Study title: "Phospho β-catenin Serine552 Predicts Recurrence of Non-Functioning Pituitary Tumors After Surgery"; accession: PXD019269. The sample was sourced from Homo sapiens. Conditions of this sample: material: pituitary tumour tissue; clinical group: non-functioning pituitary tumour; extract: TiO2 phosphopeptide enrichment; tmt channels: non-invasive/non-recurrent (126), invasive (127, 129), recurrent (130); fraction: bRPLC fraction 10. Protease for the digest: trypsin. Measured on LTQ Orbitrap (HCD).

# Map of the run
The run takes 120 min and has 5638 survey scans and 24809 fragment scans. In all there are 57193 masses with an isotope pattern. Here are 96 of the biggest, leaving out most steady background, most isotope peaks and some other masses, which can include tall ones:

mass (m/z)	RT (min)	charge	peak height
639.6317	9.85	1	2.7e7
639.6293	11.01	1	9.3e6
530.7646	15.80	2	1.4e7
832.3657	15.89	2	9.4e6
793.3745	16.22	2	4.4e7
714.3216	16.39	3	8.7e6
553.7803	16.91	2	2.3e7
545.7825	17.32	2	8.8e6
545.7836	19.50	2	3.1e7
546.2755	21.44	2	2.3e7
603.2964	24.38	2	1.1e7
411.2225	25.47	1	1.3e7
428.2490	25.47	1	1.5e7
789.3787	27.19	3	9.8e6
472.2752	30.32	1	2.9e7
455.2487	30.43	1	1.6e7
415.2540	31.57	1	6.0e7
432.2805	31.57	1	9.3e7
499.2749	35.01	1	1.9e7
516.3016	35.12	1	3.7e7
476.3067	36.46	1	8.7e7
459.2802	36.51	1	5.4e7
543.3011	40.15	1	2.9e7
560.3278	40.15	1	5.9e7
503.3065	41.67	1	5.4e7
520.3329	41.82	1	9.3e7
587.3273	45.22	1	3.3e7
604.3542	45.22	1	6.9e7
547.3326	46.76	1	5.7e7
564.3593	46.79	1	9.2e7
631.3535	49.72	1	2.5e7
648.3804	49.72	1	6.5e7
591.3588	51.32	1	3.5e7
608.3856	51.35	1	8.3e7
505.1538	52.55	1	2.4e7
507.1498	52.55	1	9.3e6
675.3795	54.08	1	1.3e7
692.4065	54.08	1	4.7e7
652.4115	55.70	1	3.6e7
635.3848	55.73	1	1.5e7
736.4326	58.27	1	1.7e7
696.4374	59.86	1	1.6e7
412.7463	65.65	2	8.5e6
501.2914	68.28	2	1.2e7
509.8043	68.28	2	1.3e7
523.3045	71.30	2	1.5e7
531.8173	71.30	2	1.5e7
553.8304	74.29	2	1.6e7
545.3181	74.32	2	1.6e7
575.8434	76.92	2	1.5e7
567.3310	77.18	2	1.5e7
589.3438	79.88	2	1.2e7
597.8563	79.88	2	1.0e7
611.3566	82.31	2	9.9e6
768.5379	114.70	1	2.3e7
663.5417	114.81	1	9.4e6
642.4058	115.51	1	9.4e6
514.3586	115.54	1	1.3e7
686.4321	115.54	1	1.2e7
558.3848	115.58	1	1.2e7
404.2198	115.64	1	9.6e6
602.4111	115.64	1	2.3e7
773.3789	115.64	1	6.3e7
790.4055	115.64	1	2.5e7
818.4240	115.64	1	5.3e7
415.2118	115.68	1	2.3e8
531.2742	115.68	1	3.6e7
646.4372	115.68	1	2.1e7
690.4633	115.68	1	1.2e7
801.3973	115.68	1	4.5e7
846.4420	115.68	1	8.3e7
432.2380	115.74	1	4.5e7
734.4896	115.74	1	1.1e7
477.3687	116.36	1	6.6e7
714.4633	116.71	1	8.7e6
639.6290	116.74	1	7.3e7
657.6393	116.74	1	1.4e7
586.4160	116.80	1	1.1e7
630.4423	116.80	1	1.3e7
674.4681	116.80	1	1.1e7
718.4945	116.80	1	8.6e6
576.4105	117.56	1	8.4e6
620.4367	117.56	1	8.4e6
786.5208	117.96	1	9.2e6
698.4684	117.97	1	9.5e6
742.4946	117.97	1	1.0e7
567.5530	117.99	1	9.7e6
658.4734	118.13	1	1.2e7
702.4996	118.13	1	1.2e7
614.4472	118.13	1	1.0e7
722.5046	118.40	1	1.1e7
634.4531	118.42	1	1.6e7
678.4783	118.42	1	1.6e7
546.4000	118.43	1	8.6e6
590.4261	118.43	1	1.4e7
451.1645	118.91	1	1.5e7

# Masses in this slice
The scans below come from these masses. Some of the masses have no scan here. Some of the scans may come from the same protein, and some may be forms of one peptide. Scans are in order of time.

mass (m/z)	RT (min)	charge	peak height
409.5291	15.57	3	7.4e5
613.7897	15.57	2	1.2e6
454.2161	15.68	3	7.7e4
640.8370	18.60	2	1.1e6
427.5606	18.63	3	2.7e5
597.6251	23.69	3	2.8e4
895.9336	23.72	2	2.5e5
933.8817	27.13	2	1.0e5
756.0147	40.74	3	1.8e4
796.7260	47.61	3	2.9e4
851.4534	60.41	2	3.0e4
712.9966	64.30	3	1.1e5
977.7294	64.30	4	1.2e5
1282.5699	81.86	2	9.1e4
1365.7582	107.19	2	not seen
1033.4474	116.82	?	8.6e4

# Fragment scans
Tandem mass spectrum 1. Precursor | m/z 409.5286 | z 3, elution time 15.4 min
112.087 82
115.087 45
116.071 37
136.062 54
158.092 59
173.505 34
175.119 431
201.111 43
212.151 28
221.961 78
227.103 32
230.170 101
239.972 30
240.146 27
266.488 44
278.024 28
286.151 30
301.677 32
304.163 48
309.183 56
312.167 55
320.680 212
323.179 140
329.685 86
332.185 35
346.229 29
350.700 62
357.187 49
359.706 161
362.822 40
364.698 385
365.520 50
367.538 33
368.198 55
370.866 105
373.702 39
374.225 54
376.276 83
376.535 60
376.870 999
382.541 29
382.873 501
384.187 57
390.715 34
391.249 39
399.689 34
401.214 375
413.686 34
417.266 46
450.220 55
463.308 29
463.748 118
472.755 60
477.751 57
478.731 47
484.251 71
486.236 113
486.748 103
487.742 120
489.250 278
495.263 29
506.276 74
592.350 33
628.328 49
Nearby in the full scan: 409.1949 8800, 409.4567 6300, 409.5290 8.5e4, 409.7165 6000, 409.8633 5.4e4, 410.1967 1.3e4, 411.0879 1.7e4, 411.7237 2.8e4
Top candidate: (+229.16)-GSDRT(+79.97)PER
Est. probability: 85%
Other contenders: n/a
Peak annotations:
112.087 82 R-NH3 immonium
115.087 45 unknown
116.071 37 unknown
136.062 54 unknown
158.092 59 y1-NH3
173.505 34 unknown
175.119 431 y1
201.111 43 y3++
212.151 28 unknown
221.961 78 unknown
227.103 32 int. PE
230.170 101 tag ion
239.972 30 unknown
240.146 27 unknown
266.488 44 unknown
278.024 28 unknown
286.151 30 y2-H2O
301.677 32 unknown
304.163 48 y2
309.183 56 unknown
312.167 55 unknown
320.680 212 y5-H3PO4++
323.179 140 b4++
329.685 86 unknown
332.185 35 unknown
346.229 29 a2
350.700 62 unknown
357.187 49 unknown
359.706 161 unknown
362.822 40 unknown
364.698 385 b5-H3PO4++
365.520 50 unknown
367.538 33 unknown
368.198 55 unknown
370.866 105 unknown
373.702 39 unknown
374.225 54 b2
376.276 83 unknown
376.535 60 unknown
376.870 999 precursor-H3PO4+++
382.541 29 unknown
382.873 501 unknown
384.187 57 y3-NH3
390.715 34 unknown
391.249 39 unknown
399.689 34 unknown
401.214 375 y3
413.686 34 b5++
417.266 46 unknown
450.220 55 unknown
463.308 29 unknown
463.748 118 unknown
472.755 60 unknown
477.751 57 b7-H3PO4++
478.731 47 unknown
484.251 71 y4-H3PO4
486.236 113 unknown
486.748 103 unknown
487.742 120 unknown
489.250 278 b3
495.263 29 unknown
506.276 74 unknown
592.350 33 unknown
628.328 49 b4-NH3

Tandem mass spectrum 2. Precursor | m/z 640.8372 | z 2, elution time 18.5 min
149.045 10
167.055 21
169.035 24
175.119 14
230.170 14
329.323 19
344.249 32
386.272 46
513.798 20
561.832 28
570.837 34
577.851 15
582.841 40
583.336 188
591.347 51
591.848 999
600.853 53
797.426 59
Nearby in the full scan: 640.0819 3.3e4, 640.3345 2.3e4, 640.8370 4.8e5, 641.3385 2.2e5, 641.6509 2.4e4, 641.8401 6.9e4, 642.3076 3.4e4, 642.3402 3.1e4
Top candidate: (+229.16)-RPS(+79.97)ALSQGR
Est. probability: 45%
Other contenders: (+229.16)-RPSALS(+79.97)QGR - 45%
Peak annotations (first sequence):
149.045 10 unknown
167.055 21 unknown
169.035 24 unknown
175.119 14 y1
230.170 14 tag ion
329.323 19 unknown
344.249 32 unknown
386.272 46 b1
513.798 20 unknown
561.832 28 unknown
570.837 34 unknown
577.851 15 unknown
582.841 40 unknown
583.336 188 unknown
591.347 51 unknown
591.848 999 precursor-H3PO4++
600.853 53 unknown
797.426 59 y8-H3PO4

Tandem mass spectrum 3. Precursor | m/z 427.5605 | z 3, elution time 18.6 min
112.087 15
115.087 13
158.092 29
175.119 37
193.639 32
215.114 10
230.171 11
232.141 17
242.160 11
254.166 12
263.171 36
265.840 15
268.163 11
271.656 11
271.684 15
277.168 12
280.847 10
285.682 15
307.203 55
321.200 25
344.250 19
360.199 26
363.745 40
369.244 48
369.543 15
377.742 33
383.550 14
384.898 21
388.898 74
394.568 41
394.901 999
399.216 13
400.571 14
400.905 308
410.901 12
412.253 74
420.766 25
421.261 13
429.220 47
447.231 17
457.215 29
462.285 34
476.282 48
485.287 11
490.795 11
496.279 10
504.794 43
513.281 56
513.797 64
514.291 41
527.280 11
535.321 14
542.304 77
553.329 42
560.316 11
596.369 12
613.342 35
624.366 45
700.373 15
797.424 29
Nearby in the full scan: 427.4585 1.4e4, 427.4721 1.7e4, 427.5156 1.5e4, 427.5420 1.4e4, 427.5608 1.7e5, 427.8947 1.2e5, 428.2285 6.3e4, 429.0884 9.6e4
Top candidate: (+229.16)-RPSALS(+79.97)QGR
Est. probability: 99%
Other contenders: n/a
Peak annotations:
112.087 15 R-NH3 immonium
115.087 13 unknown
158.092 29 y1-NH3
175.119 37 y1
193.639 32 b1++
215.114 10 y2-NH3
230.171 11 tag ion
232.141 17 y2
242.160 11 unknown
254.166 12 unknown
263.171 36 unknown
265.840 15 unknown
268.163 11 unknown
271.656 11 y5-H3PO4++
271.684 15 unknown
277.168 12 b3-NH3++
280.847 10 unknown
285.682 15 b3++
307.203 55 unknown
321.200 25 b4++
344.250 19 unknown
360.199 26 y3
363.745 40 unknown
369.244 48 unknown
369.543 15 unknown
377.742 33 b5++
383.550 14 unknown
384.898 21 unknown
388.898 74 unknown
394.568 41 unknown
394.901 999 precursor-H3PO4+++
399.216 13 y8-H3PO4++
400.571 14 unknown
400.905 308 unknown
410.901 12 unknown
412.253 74 b6-H3PO4++
420.766 25 unknown
421.261 13 unknown
429.220 47 y4-H3PO4
447.231 17 unknown
457.215 29 unknown
462.285 34 unknown
476.282 48 b7-H3PO4++
485.287 11 unknown
490.795 11 unknown
496.279 10 unknown
504.794 43 b8-H3PO4++
513.281 56 unknown
513.797 64 unknown
514.291 41 unknown
527.280 11 unknown
535.321 14 unknown
542.304 77 y5-H3PO4
553.329 42 b3-NH3
560.316 11 unknown
596.369 12 unknown
613.342 35 y6-H3PO4
624.366 45 b4-NH3
700.373 15 y7-H3PO4
797.424 29 y8-H3PO4

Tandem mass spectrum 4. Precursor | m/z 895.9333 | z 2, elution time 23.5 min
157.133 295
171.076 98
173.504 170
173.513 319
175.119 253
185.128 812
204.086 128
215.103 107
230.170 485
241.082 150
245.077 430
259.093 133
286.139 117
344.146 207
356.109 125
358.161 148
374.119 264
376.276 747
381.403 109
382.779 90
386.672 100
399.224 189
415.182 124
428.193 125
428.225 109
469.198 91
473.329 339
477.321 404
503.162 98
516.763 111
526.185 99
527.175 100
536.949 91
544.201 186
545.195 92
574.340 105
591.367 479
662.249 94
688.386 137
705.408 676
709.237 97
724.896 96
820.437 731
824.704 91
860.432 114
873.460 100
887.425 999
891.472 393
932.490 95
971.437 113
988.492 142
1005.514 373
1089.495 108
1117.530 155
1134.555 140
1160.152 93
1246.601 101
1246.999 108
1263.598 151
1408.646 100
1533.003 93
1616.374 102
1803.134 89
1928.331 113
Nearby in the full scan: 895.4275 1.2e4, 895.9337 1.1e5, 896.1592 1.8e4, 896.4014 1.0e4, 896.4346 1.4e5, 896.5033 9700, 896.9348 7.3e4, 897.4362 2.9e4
Top candidate: LAVDEEENADNNTK(+229.16)
Est. probability: 99%
Other contenders: n/a
Peak annotations:
157.133 295 a2
171.076 98 unknown
173.504 170 unknown
173.513 319 unknown
175.119 253 unknown
185.128 812 b2
204.086 128 unknown
215.103 107 int. VD
230.170 485 tag ion
241.082 150 int. EE-H2O
245.077 430 int. DE
259.093 133 int. EE
286.139 117 int. AVD
344.146 207 int. VDE
356.109 125 int. DEE-H2O
358.161 148 unknown
374.119 264 int. DEE
376.276 747 y1
381.403 109 unknown
382.779 90 unknown
386.672 100 unknown
399.224 189 b4
415.182 124 int. AVDE
428.193 125 unknown
428.225 109 unknown
469.198 91 unknown
473.329 339 unknown
477.321 404 y2
503.162 98 int. DEEE
516.763 111 unknown
526.185 99 unknown
527.175 100 unknown
536.949 91 unknown
544.201 186 unknown
545.195 92 unknown
574.340 105 y3-NH3
591.367 479 y3
662.249 94 unknown
688.386 137 y4-NH3
705.408 676 y4
709.237 97 unknown
724.896 96 unknown
820.437 731 y5
824.704 91 unknown
860.432 114 unknown
873.460 100 y6-H2O
887.425 999 precursor-NH3++
891.472 393 y6
932.490 95 unknown
971.437 113 b9
988.492 142 y7-NH3
1005.514 373 y7
1089.495 108 unknown
1117.530 155 y8-NH3
1134.555 140 y8
1160.152 93 unknown
1246.601 101 unknown
1246.999 108 unknown
1263.598 151 y9
1408.646 100 unknown
1533.003 93 unknown
1616.374 102 unknown
1803.134 89 unknown
1928.331 113 unknown

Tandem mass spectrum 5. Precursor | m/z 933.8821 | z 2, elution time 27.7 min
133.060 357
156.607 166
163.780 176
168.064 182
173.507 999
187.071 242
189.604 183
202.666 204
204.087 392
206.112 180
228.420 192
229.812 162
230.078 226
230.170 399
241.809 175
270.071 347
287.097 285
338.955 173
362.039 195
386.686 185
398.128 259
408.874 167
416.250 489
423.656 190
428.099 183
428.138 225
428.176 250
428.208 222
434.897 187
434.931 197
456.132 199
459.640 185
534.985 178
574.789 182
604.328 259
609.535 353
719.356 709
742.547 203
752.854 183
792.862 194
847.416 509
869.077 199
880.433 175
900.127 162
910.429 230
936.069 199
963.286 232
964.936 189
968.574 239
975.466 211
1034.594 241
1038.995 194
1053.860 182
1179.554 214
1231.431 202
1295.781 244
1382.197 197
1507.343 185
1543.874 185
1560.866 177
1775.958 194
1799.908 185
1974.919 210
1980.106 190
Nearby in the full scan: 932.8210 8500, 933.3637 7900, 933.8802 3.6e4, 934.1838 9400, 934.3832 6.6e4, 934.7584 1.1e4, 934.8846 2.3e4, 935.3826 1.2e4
Top candidate: (+229.16)-WTSDQQDDDGGEGNN
Est. probability: 80%
Other contenders: n/a
Peak annotations:
133.060 357 y1
156.607 166 unknown
163.780 176 unknown
168.064 182 unknown
173.507 999 unknown
187.071 242 unknown
189.604 183 unknown
202.666 204 unknown
204.087 392 unknown
206.112 180 unknown
228.420 192 unknown
229.812 162 unknown
230.078 226 y2-NH3
230.170 399 tag ion
241.809 175 unknown
270.071 347 unknown
287.097 285 y3-NH3
338.955 173 unknown
362.039 195 unknown
386.686 185 unknown
398.128 259 unknown
408.874 167 unknown
416.250 489 b1
423.656 190 unknown
428.099 183 unknown
428.138 225 unknown
428.176 250 unknown
428.208 222 unknown
434.897 187 unknown
434.931 197 unknown
456.132 199 unknown
459.640 185 unknown
534.985 178 unknown
574.789 182 unknown
604.328 259 b3
609.535 353 unknown
719.356 709 b4
742.547 203 unknown
752.854 183 unknown
792.862 194 unknown
847.416 509 b5
869.077 199 unknown
880.433 175 unknown
900.127 162 unknown
910.429 230 unknown
936.069 199 unknown
963.286 232 unknown
964.936 189 unknown
968.574 239 unknown
975.466 211 b6
1034.594 241 unknown
1038.995 194 unknown
1053.860 182 unknown
1179.554 214 unknown
1231.431 202 unknown
1295.781 244 unknown
1382.197 197 unknown
1507.343 185 unknown
1543.874 185 unknown
1560.866 177 unknown
1775.958 194 unknown
1799.908 185 unknown
1974.919 210 unknown
1980.106 190 unknown

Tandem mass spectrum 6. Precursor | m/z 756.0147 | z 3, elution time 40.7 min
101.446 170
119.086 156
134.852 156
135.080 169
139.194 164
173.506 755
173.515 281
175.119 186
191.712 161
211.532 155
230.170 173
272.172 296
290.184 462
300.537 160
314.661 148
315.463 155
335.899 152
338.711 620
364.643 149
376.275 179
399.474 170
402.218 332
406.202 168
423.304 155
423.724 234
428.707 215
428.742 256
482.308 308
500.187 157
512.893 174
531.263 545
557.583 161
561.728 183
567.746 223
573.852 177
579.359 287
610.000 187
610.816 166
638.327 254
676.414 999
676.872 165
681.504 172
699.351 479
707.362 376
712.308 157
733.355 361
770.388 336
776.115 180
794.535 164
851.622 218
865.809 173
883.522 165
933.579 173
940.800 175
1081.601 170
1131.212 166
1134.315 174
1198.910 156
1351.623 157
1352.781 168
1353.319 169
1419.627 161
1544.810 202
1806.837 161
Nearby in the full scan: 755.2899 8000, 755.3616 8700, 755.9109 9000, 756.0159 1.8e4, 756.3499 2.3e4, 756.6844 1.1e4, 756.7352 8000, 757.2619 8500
Top candidate: (+229.16)-GDQ(+0.98)PAASGDSDDDEPPPLPR
Est. probability: 90%
Other contenders: n/a
Peak annotations:
101.446 170 unknown
119.086 156 unknown
134.852 156 unknown
135.080 169 unknown
139.194 164 unknown
173.506 755 unknown
173.515 281 unknown
175.119 186 y1
191.712 161 unknown
211.532 155 unknown
230.170 173 tag ion
272.172 296 y2
290.184 462 y5++
300.537 160 unknown
314.661 148 unknown
315.463 155 unknown
335.899 152 unknown
338.711 620 y6++
364.643 149 unknown
376.275 179 unknown
399.474 170 unknown
402.218 332 b2
406.202 168 unknown
423.304 155 unknown
423.724 234 unknown
428.707 215 unknown
428.742 256 unknown
482.308 308 y4
500.187 157 unknown
512.893 174 unknown
531.263 545 b3
557.583 161 unknown
561.728 183 unknown
567.746 223 unknown
573.852 177 unknown
579.359 287 y5
610.000 187 unknown
610.816 166 unknown
638.327 254 unknown
676.414 999 y6
676.872 165 unknown
681.504 172 unknown
699.351 479 b5
707.362 376 unknown
712.308 157 unknown
733.355 361 unknown
770.388 336 b6
776.115 180 unknown
794.535 164 unknown
851.622 218 unknown
865.809 173 unknown
883.522 165 unknown
933.579 173 unknown
940.800 175 unknown
1081.601 170 unknown
1131.212 166 unknown
1134.315 174 unknown
1198.910 156 unknown
1351.623 157 unknown
1352.781 168 unknown
1353.319 169 unknown
1419.627 161 unknown
1544.810 202 unknown
1806.837 161 unknown

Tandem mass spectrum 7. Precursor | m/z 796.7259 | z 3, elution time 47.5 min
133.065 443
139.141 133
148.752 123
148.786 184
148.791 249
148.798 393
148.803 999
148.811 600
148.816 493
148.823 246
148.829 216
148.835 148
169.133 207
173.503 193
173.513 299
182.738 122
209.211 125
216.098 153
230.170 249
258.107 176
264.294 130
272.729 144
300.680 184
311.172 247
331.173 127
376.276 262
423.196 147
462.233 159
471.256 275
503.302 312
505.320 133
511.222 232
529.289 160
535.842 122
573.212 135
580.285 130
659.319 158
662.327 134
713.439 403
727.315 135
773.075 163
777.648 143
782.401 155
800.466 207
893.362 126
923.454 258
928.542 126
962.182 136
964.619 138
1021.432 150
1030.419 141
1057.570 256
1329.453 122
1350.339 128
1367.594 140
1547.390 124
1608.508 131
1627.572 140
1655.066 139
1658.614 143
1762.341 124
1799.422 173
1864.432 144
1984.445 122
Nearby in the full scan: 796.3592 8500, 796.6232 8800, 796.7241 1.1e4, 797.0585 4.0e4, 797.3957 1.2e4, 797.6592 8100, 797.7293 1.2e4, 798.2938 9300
Top candidate: (+229.16)-ATTPLSQEPVNPPSEAS(+79.97)PTR
Est. probability: 65%
Other contenders: (+229.16)-ATTPLSQEPVNPPS(+79.97)EASPTR - 10%; (+229.16)-ATTPLSQEPVNPPSEASPT(+79.97)R - 5%
Peak annotations (first sequence):
133.065 443 unknown
139.141 133 unknown
148.752 123 unknown
148.786 184 unknown
148.791 249 unknown
148.798 393 unknown
148.803 999 unknown
148.811 600 unknown
148.816 493 unknown
148.823 246 unknown
148.829 216 unknown
148.835 148 unknown
169.133 207 unknown
173.503 193 unknown
173.513 299 unknown
182.738 122 unknown
209.211 125 unknown
216.098 153 unknown
230.170 249 tag ion
258.107 176 unknown
264.294 130 unknown
272.729 144 unknown
300.680 184 unknown
311.172 247 unknown
331.173 127 unknown
376.276 262 unknown
423.196 147 unknown
462.233 159 y9-H3PO4++
471.256 275 unknown
503.302 312 b3
505.320 133 unknown
511.222 232 y9++
529.289 160 unknown
535.842 122 unknown
573.212 135 unknown
580.285 130 unknown
659.319 158 unknown
662.327 134 unknown
713.439 403 b5
727.315 135 unknown
773.075 163 unknown
777.648 143 unknown
782.401 155 unknown
800.466 207 b6
893.362 126 unknown
923.454 258 y9-H3PO4
928.542 126 unknown
962.182 136 unknown
964.619 138 unknown
1021.432 150 y9
1030.419 141 unknown
1057.570 256 b8
1329.453 122 unknown
1350.339 128 unknown
1367.594 140 unknown
1547.390 124 unknown
1608.508 131 unknown
1627.572 140 unknown
1655.066 139 unknown
1658.614 143 unknown
1762.341 124 unknown
1799.422 173 unknown
1864.432 144 unknown
1984.445 122 unknown

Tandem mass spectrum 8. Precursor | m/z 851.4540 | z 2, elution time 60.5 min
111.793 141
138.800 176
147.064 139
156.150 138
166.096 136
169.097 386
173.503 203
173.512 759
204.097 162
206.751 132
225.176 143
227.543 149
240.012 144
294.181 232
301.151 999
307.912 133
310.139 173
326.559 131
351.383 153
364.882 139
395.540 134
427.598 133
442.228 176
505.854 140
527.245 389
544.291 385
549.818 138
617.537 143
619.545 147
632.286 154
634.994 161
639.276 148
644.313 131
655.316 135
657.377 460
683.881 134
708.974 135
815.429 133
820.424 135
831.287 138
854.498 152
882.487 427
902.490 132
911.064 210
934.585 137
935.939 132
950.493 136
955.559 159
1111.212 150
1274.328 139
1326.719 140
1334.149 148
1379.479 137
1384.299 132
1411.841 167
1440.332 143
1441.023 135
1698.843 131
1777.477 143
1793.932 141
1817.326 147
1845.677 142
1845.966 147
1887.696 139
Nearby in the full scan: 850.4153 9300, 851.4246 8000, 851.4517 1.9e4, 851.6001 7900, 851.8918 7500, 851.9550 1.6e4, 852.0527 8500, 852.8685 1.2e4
Top candidate: (+229.16)-ANELPQPPVPEPAN
Est. probability: 60%
Other contenders: n/a
Peak annotations:
111.793 141 unknown
138.800 176 unknown
147.064 139 unknown
156.150 138 unknown
166.096 136 unknown
169.097 386 unknown
173.503 203 unknown
173.512 759 unknown
204.097 162 y2
206.751 132 unknown
225.176 143 unknown
227.543 149 unknown
240.012 144 unknown
294.181 232 int. PPV
301.151 999 y3
307.912 133 unknown
310.139 173 unknown
326.559 131 unknown
351.383 153 unknown
364.882 139 unknown
395.540 134 unknown
427.598 133 unknown
442.228 176 unknown
505.854 140 unknown
527.245 389 y5
544.291 385 b3
549.818 138 unknown
617.537 143 unknown
619.545 147 unknown
632.286 154 unknown
634.994 161 unknown
639.276 148 unknown
644.313 131 unknown
655.316 135 unknown
657.377 460 b4
683.881 134 unknown
708.974 135 unknown
815.429 133 unknown
820.424 135 y8
831.287 138 unknown
854.498 152 a6
882.487 427 b6
902.490 132 unknown
911.064 210 unknown
934.585 137 unknown
935.939 132 unknown
950.493 136 unknown
955.559 159 unknown
1111.212 150 unknown
1274.328 139 unknown
1326.719 140 unknown
1334.149 148 unknown
1379.479 137 unknown
1384.299 132 unknown
1411.841 167 unknown
1440.332 143 unknown
1441.023 135 unknown
1698.843 131 unknown
1777.477 143 unknown
1793.932 141 unknown
1817.326 147 unknown
1845.677 142 unknown
1845.966 147 unknown
1887.696 139 unknown

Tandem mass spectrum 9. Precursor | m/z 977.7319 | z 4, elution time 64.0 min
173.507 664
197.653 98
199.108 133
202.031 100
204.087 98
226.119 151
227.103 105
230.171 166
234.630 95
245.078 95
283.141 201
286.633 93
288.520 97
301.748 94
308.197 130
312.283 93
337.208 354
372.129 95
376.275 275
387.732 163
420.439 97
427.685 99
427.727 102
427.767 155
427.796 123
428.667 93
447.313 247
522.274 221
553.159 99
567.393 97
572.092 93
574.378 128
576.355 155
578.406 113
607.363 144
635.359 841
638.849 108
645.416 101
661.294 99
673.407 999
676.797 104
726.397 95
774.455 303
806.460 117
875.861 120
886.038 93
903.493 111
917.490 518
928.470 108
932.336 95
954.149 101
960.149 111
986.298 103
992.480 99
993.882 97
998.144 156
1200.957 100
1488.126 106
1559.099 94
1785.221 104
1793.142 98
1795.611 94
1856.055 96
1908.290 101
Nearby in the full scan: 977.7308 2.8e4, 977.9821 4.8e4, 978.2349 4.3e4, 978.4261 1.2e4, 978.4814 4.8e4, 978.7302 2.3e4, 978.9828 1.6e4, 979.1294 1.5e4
Top candidate: (+229.16)-EYIPGQPPLSQSSDSS(+79.97)PTRNSEPAGLETPEAK(+229.16)
Est. probability: 35%
Other contenders: (+229.16)-EYIPGQPPLS(+79.97)QSSDSSPTRNSEPAGLETPEAK(+229.16) - 10%; (+229.16)-EYIPGQPPLSQSSDSSPTRNS(+79.97)EPAGLETPEAK(+229.16) - 10%; (+229.16)-EYIPGQPPLSQSS(+79.97)DSSPTRNSEPAGLETPEAK(+229.16) - 10%
Peak annotations (first sequence):
173.507 664 unknown
197.653 98 unknown
199.108 133 int. PT
202.031 100 unknown
204.087 98 unknown
226.119 151 int. QP
227.103 105 int. EP
230.171 166 tag ion
234.630 95 unknown
245.078 95 unknown
283.141 201 int. PGQ
286.633 93 unknown
288.520 97 unknown
301.748 94 unknown
308.197 130 int. PPL
312.283 93 unknown
337.208 354 y4++
372.129 95 unknown
376.275 275 y1
387.732 163 y5++
420.439 97 unknown
427.685 99 unknown
427.727 102 unknown
427.767 155 unknown
427.796 123 unknown
428.667 93 unknown
447.313 247 y2
522.274 221 b2
553.159 99 unknown
567.393 97 unknown
572.092 93 unknown
574.378 128 unknown
576.355 155 y3
578.406 113 unknown
607.363 144 a3
635.359 841 b3
638.849 108 unknown
645.416 101 unknown
661.294 99 unknown
673.407 999 y4
676.797 104 unknown
726.397 95 unknown
774.455 303 y5
806.460 117 unknown
875.861 120 unknown
886.038 93 unknown
903.493 111 y6
917.490 518 b6
928.470 108 unknown
932.336 95 unknown
954.149 101 unknown
960.149 111 unknown
986.298 103 unknown
992.480 99 unknown
993.882 97 unknown
998.144 156 unknown
1200.957 100 unknown
1488.126 106 unknown
1559.099 94 unknown
1785.221 104 unknown
1793.142 98 unknown
1795.611 94 unknown
1856.055 96 unknown
1908.290 101 unknown

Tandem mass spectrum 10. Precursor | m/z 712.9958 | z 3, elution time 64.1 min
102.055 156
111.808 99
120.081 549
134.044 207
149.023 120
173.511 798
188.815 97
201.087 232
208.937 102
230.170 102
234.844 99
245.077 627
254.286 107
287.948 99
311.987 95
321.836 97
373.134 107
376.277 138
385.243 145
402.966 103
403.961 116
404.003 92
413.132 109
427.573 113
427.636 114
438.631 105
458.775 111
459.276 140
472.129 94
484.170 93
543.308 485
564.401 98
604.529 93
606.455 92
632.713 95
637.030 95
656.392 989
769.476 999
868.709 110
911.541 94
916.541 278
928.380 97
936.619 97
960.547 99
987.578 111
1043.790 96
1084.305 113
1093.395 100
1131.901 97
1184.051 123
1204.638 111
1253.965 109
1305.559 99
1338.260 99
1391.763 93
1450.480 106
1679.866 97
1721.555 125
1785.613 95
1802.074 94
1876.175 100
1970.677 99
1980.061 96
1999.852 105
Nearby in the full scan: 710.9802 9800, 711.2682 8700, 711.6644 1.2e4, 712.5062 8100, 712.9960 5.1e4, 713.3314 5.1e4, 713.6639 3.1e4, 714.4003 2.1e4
Top candidate: (+229.16)-QNALLFAEEEDGEAGAED
Est. probability: 90%
Other contenders: n/a
Peak annotations:
102.055 156 E immonium
111.808 99 unknown
120.081 549 F immonium
134.044 207 y1
149.023 120 unknown
173.511 798 unknown
188.815 97 unknown
201.087 232 unknown
208.937 102 unknown
230.170 102 tag ion
234.844 99 unknown
245.077 627 y2-H2O
254.286 107 unknown
287.948 99 unknown
311.987 95 unknown
321.836 97 unknown
373.134 107 y4-H2O
376.277 138 unknown
385.243 145 unknown
402.966 103 unknown
403.961 116 unknown
404.003 92 unknown
413.132 109 unknown
427.573 113 unknown
427.636 114 unknown
438.631 105 unknown
458.775 111 unknown
459.276 140 unknown
472.129 94 unknown
484.170 93 unknown
543.308 485 b3
564.401 98 unknown
604.529 93 unknown
606.455 92 unknown
632.713 95 unknown
637.030 95 unknown
656.392 989 b4
769.476 999 b5
868.709 110 unknown
911.541 94 unknown
916.541 278 b6
928.380 97 unknown
936.619 97 unknown
960.547 99 unknown
987.578 111 b7
1043.790 96 unknown
1084.305 113 unknown
1093.395 100 unknown
1131.901 97 unknown
1184.051 123 unknown
1204.638 111 unknown
1253.965 109 unknown
1305.559 99 unknown
1338.260 99 unknown
1391.763 93 unknown
1450.480 106 unknown
1679.866 97 unknown
1721.555 125 unknown
1785.613 95 unknown
1802.074 94 unknown
1876.175 100 unknown
1970.677 99 unknown
1980.061 96 unknown
1999.852 105 unknown

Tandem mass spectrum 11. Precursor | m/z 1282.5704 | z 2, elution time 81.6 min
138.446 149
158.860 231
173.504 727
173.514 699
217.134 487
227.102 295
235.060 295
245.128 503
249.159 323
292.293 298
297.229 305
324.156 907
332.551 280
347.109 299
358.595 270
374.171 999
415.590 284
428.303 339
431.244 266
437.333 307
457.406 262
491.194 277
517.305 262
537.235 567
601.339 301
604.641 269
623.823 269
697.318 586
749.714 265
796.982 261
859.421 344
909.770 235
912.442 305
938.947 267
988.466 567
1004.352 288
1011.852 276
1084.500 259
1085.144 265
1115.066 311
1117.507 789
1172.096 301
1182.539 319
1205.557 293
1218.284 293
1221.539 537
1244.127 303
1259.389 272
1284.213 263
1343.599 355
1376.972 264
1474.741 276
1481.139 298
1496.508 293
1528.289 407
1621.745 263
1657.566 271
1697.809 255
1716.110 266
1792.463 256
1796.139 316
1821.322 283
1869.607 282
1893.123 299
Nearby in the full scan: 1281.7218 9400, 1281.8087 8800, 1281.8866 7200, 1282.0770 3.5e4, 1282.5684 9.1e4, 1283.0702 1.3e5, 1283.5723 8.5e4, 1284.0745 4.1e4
Top candidate: (+229.16)-IEEEEQ(+0.98)EPEPPEPFEYIDD
Est. probability: 45%
Other contenders: n/a
Peak annotations:
138.446 149 unknown
158.860 231 unknown
173.504 727 unknown
173.514 699 unknown
217.134 487 unknown
227.102 295 unknown
235.060 295 unknown
245.128 503 unknown
249.159 323 unknown
292.293 298 unknown
297.229 305 unknown
324.156 907 unknown
332.551 280 unknown
347.109 299 unknown
358.595 270 unknown
374.171 999 unknown
415.590 284 unknown
428.303 339 unknown
431.244 266 unknown
437.333 307 unknown
457.406 262 unknown
491.194 277 unknown
517.305 262 unknown
537.235 567 unknown
601.339 301 b3
604.641 269 unknown
623.823 269 unknown
697.318 586 unknown
749.714 265 unknown
796.982 261 unknown
859.421 344 b5
909.770 235 unknown
912.442 305 unknown
938.947 267 unknown
988.466 567 b6
1004.352 288 unknown
1011.852 276 unknown
1084.500 259 unknown
1085.144 265 unknown
1115.066 311 unknown
1117.507 789 b7
1172.096 301 unknown
1182.539 319 unknown
1205.557 293 unknown
1218.284 293 unknown
1221.539 537 y10
1244.127 303 unknown
1259.389 272 unknown
1284.213 263 unknown
1343.599 355 b9
1376.972 264 unknown
1474.741 276 unknown
1481.139 298 unknown
1496.508 293 unknown
1528.289 407 unknown
1621.745 263 unknown
1657.566 271 unknown
1697.809 255 unknown
1716.110 266 unknown
1792.463 256 unknown
1796.139 316 unknown
1821.322 283 unknown
1869.607 282 unknown
1893.123 299 unknown

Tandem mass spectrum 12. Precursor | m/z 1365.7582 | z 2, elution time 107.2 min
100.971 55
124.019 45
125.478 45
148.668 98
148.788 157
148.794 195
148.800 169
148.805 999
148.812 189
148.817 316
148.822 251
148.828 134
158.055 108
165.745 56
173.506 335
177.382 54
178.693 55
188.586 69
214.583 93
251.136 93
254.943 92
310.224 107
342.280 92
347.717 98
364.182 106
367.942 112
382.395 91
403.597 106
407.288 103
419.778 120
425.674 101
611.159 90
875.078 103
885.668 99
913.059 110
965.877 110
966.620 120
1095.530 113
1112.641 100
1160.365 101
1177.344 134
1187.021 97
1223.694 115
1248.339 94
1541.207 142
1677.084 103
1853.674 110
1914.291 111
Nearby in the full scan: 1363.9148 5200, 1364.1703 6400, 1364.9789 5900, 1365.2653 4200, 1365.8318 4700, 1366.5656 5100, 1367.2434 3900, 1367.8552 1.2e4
Top candidate: no confident match

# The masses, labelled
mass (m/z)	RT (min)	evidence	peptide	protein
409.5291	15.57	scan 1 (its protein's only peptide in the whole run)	(+229.16)-GSDRT(+79.97)PER	RBM15B (rests on one peptide)
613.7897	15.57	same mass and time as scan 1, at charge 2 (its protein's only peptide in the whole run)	(+229.16)-GSDRT(+79.97)PER	RBM15B (rests on one peptide)
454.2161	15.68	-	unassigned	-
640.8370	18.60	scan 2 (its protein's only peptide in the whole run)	(+229.16)-RPS(+79.97)ALSQGR (site uncertain)	GP1BA (rests on one peptide)
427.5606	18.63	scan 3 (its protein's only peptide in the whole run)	(+229.16)-RPSALS(+79.97)QGR	GP1BA (rests on one peptide)
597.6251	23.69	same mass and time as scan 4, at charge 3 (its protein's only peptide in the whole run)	LAVDEEENADNNTK(+229.16)	TFRC (rests on one peptide)
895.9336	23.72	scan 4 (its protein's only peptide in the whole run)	LAVDEEENADNNTK(+229.16)	TFRC (rests on one peptide)
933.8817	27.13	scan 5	(+229.16)-WTSDQQDDDGGEGNN (uncertain)	YWHAG, if the peptide is right
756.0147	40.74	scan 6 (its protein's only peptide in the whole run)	(+229.16)-GDQ(+0.98)PAASGDSDDDEPPPLPR	PGRMC1 (rests on one peptide)
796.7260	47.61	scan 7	(+229.16)-ATTPLSQEPVNPPSEAS(+79.97)PTR (site uncertain)	SRRM2
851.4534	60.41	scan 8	(+229.16)-ANELPQPPVPEPAN (uncertain)	GTF2I, if the peptide is right
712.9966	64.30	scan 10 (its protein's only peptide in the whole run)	(+229.16)-QNALLFAEEEDGEAGAED	VGF (rests on one peptide)
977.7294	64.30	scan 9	(+229.16)-EYIPGQPPLSQSSDSS(+79.97)PTRNSEPAGLETPEAK(+229.16) (only a guess)	EPRS1, if the peptide is right
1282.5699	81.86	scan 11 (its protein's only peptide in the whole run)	(+229.16)-IEEEEQ(+0.98)EPEPPEPFEYIDD (only a guess)	PSMD1, if the peptide is right (rests on one peptide)
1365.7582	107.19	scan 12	unassigned	-
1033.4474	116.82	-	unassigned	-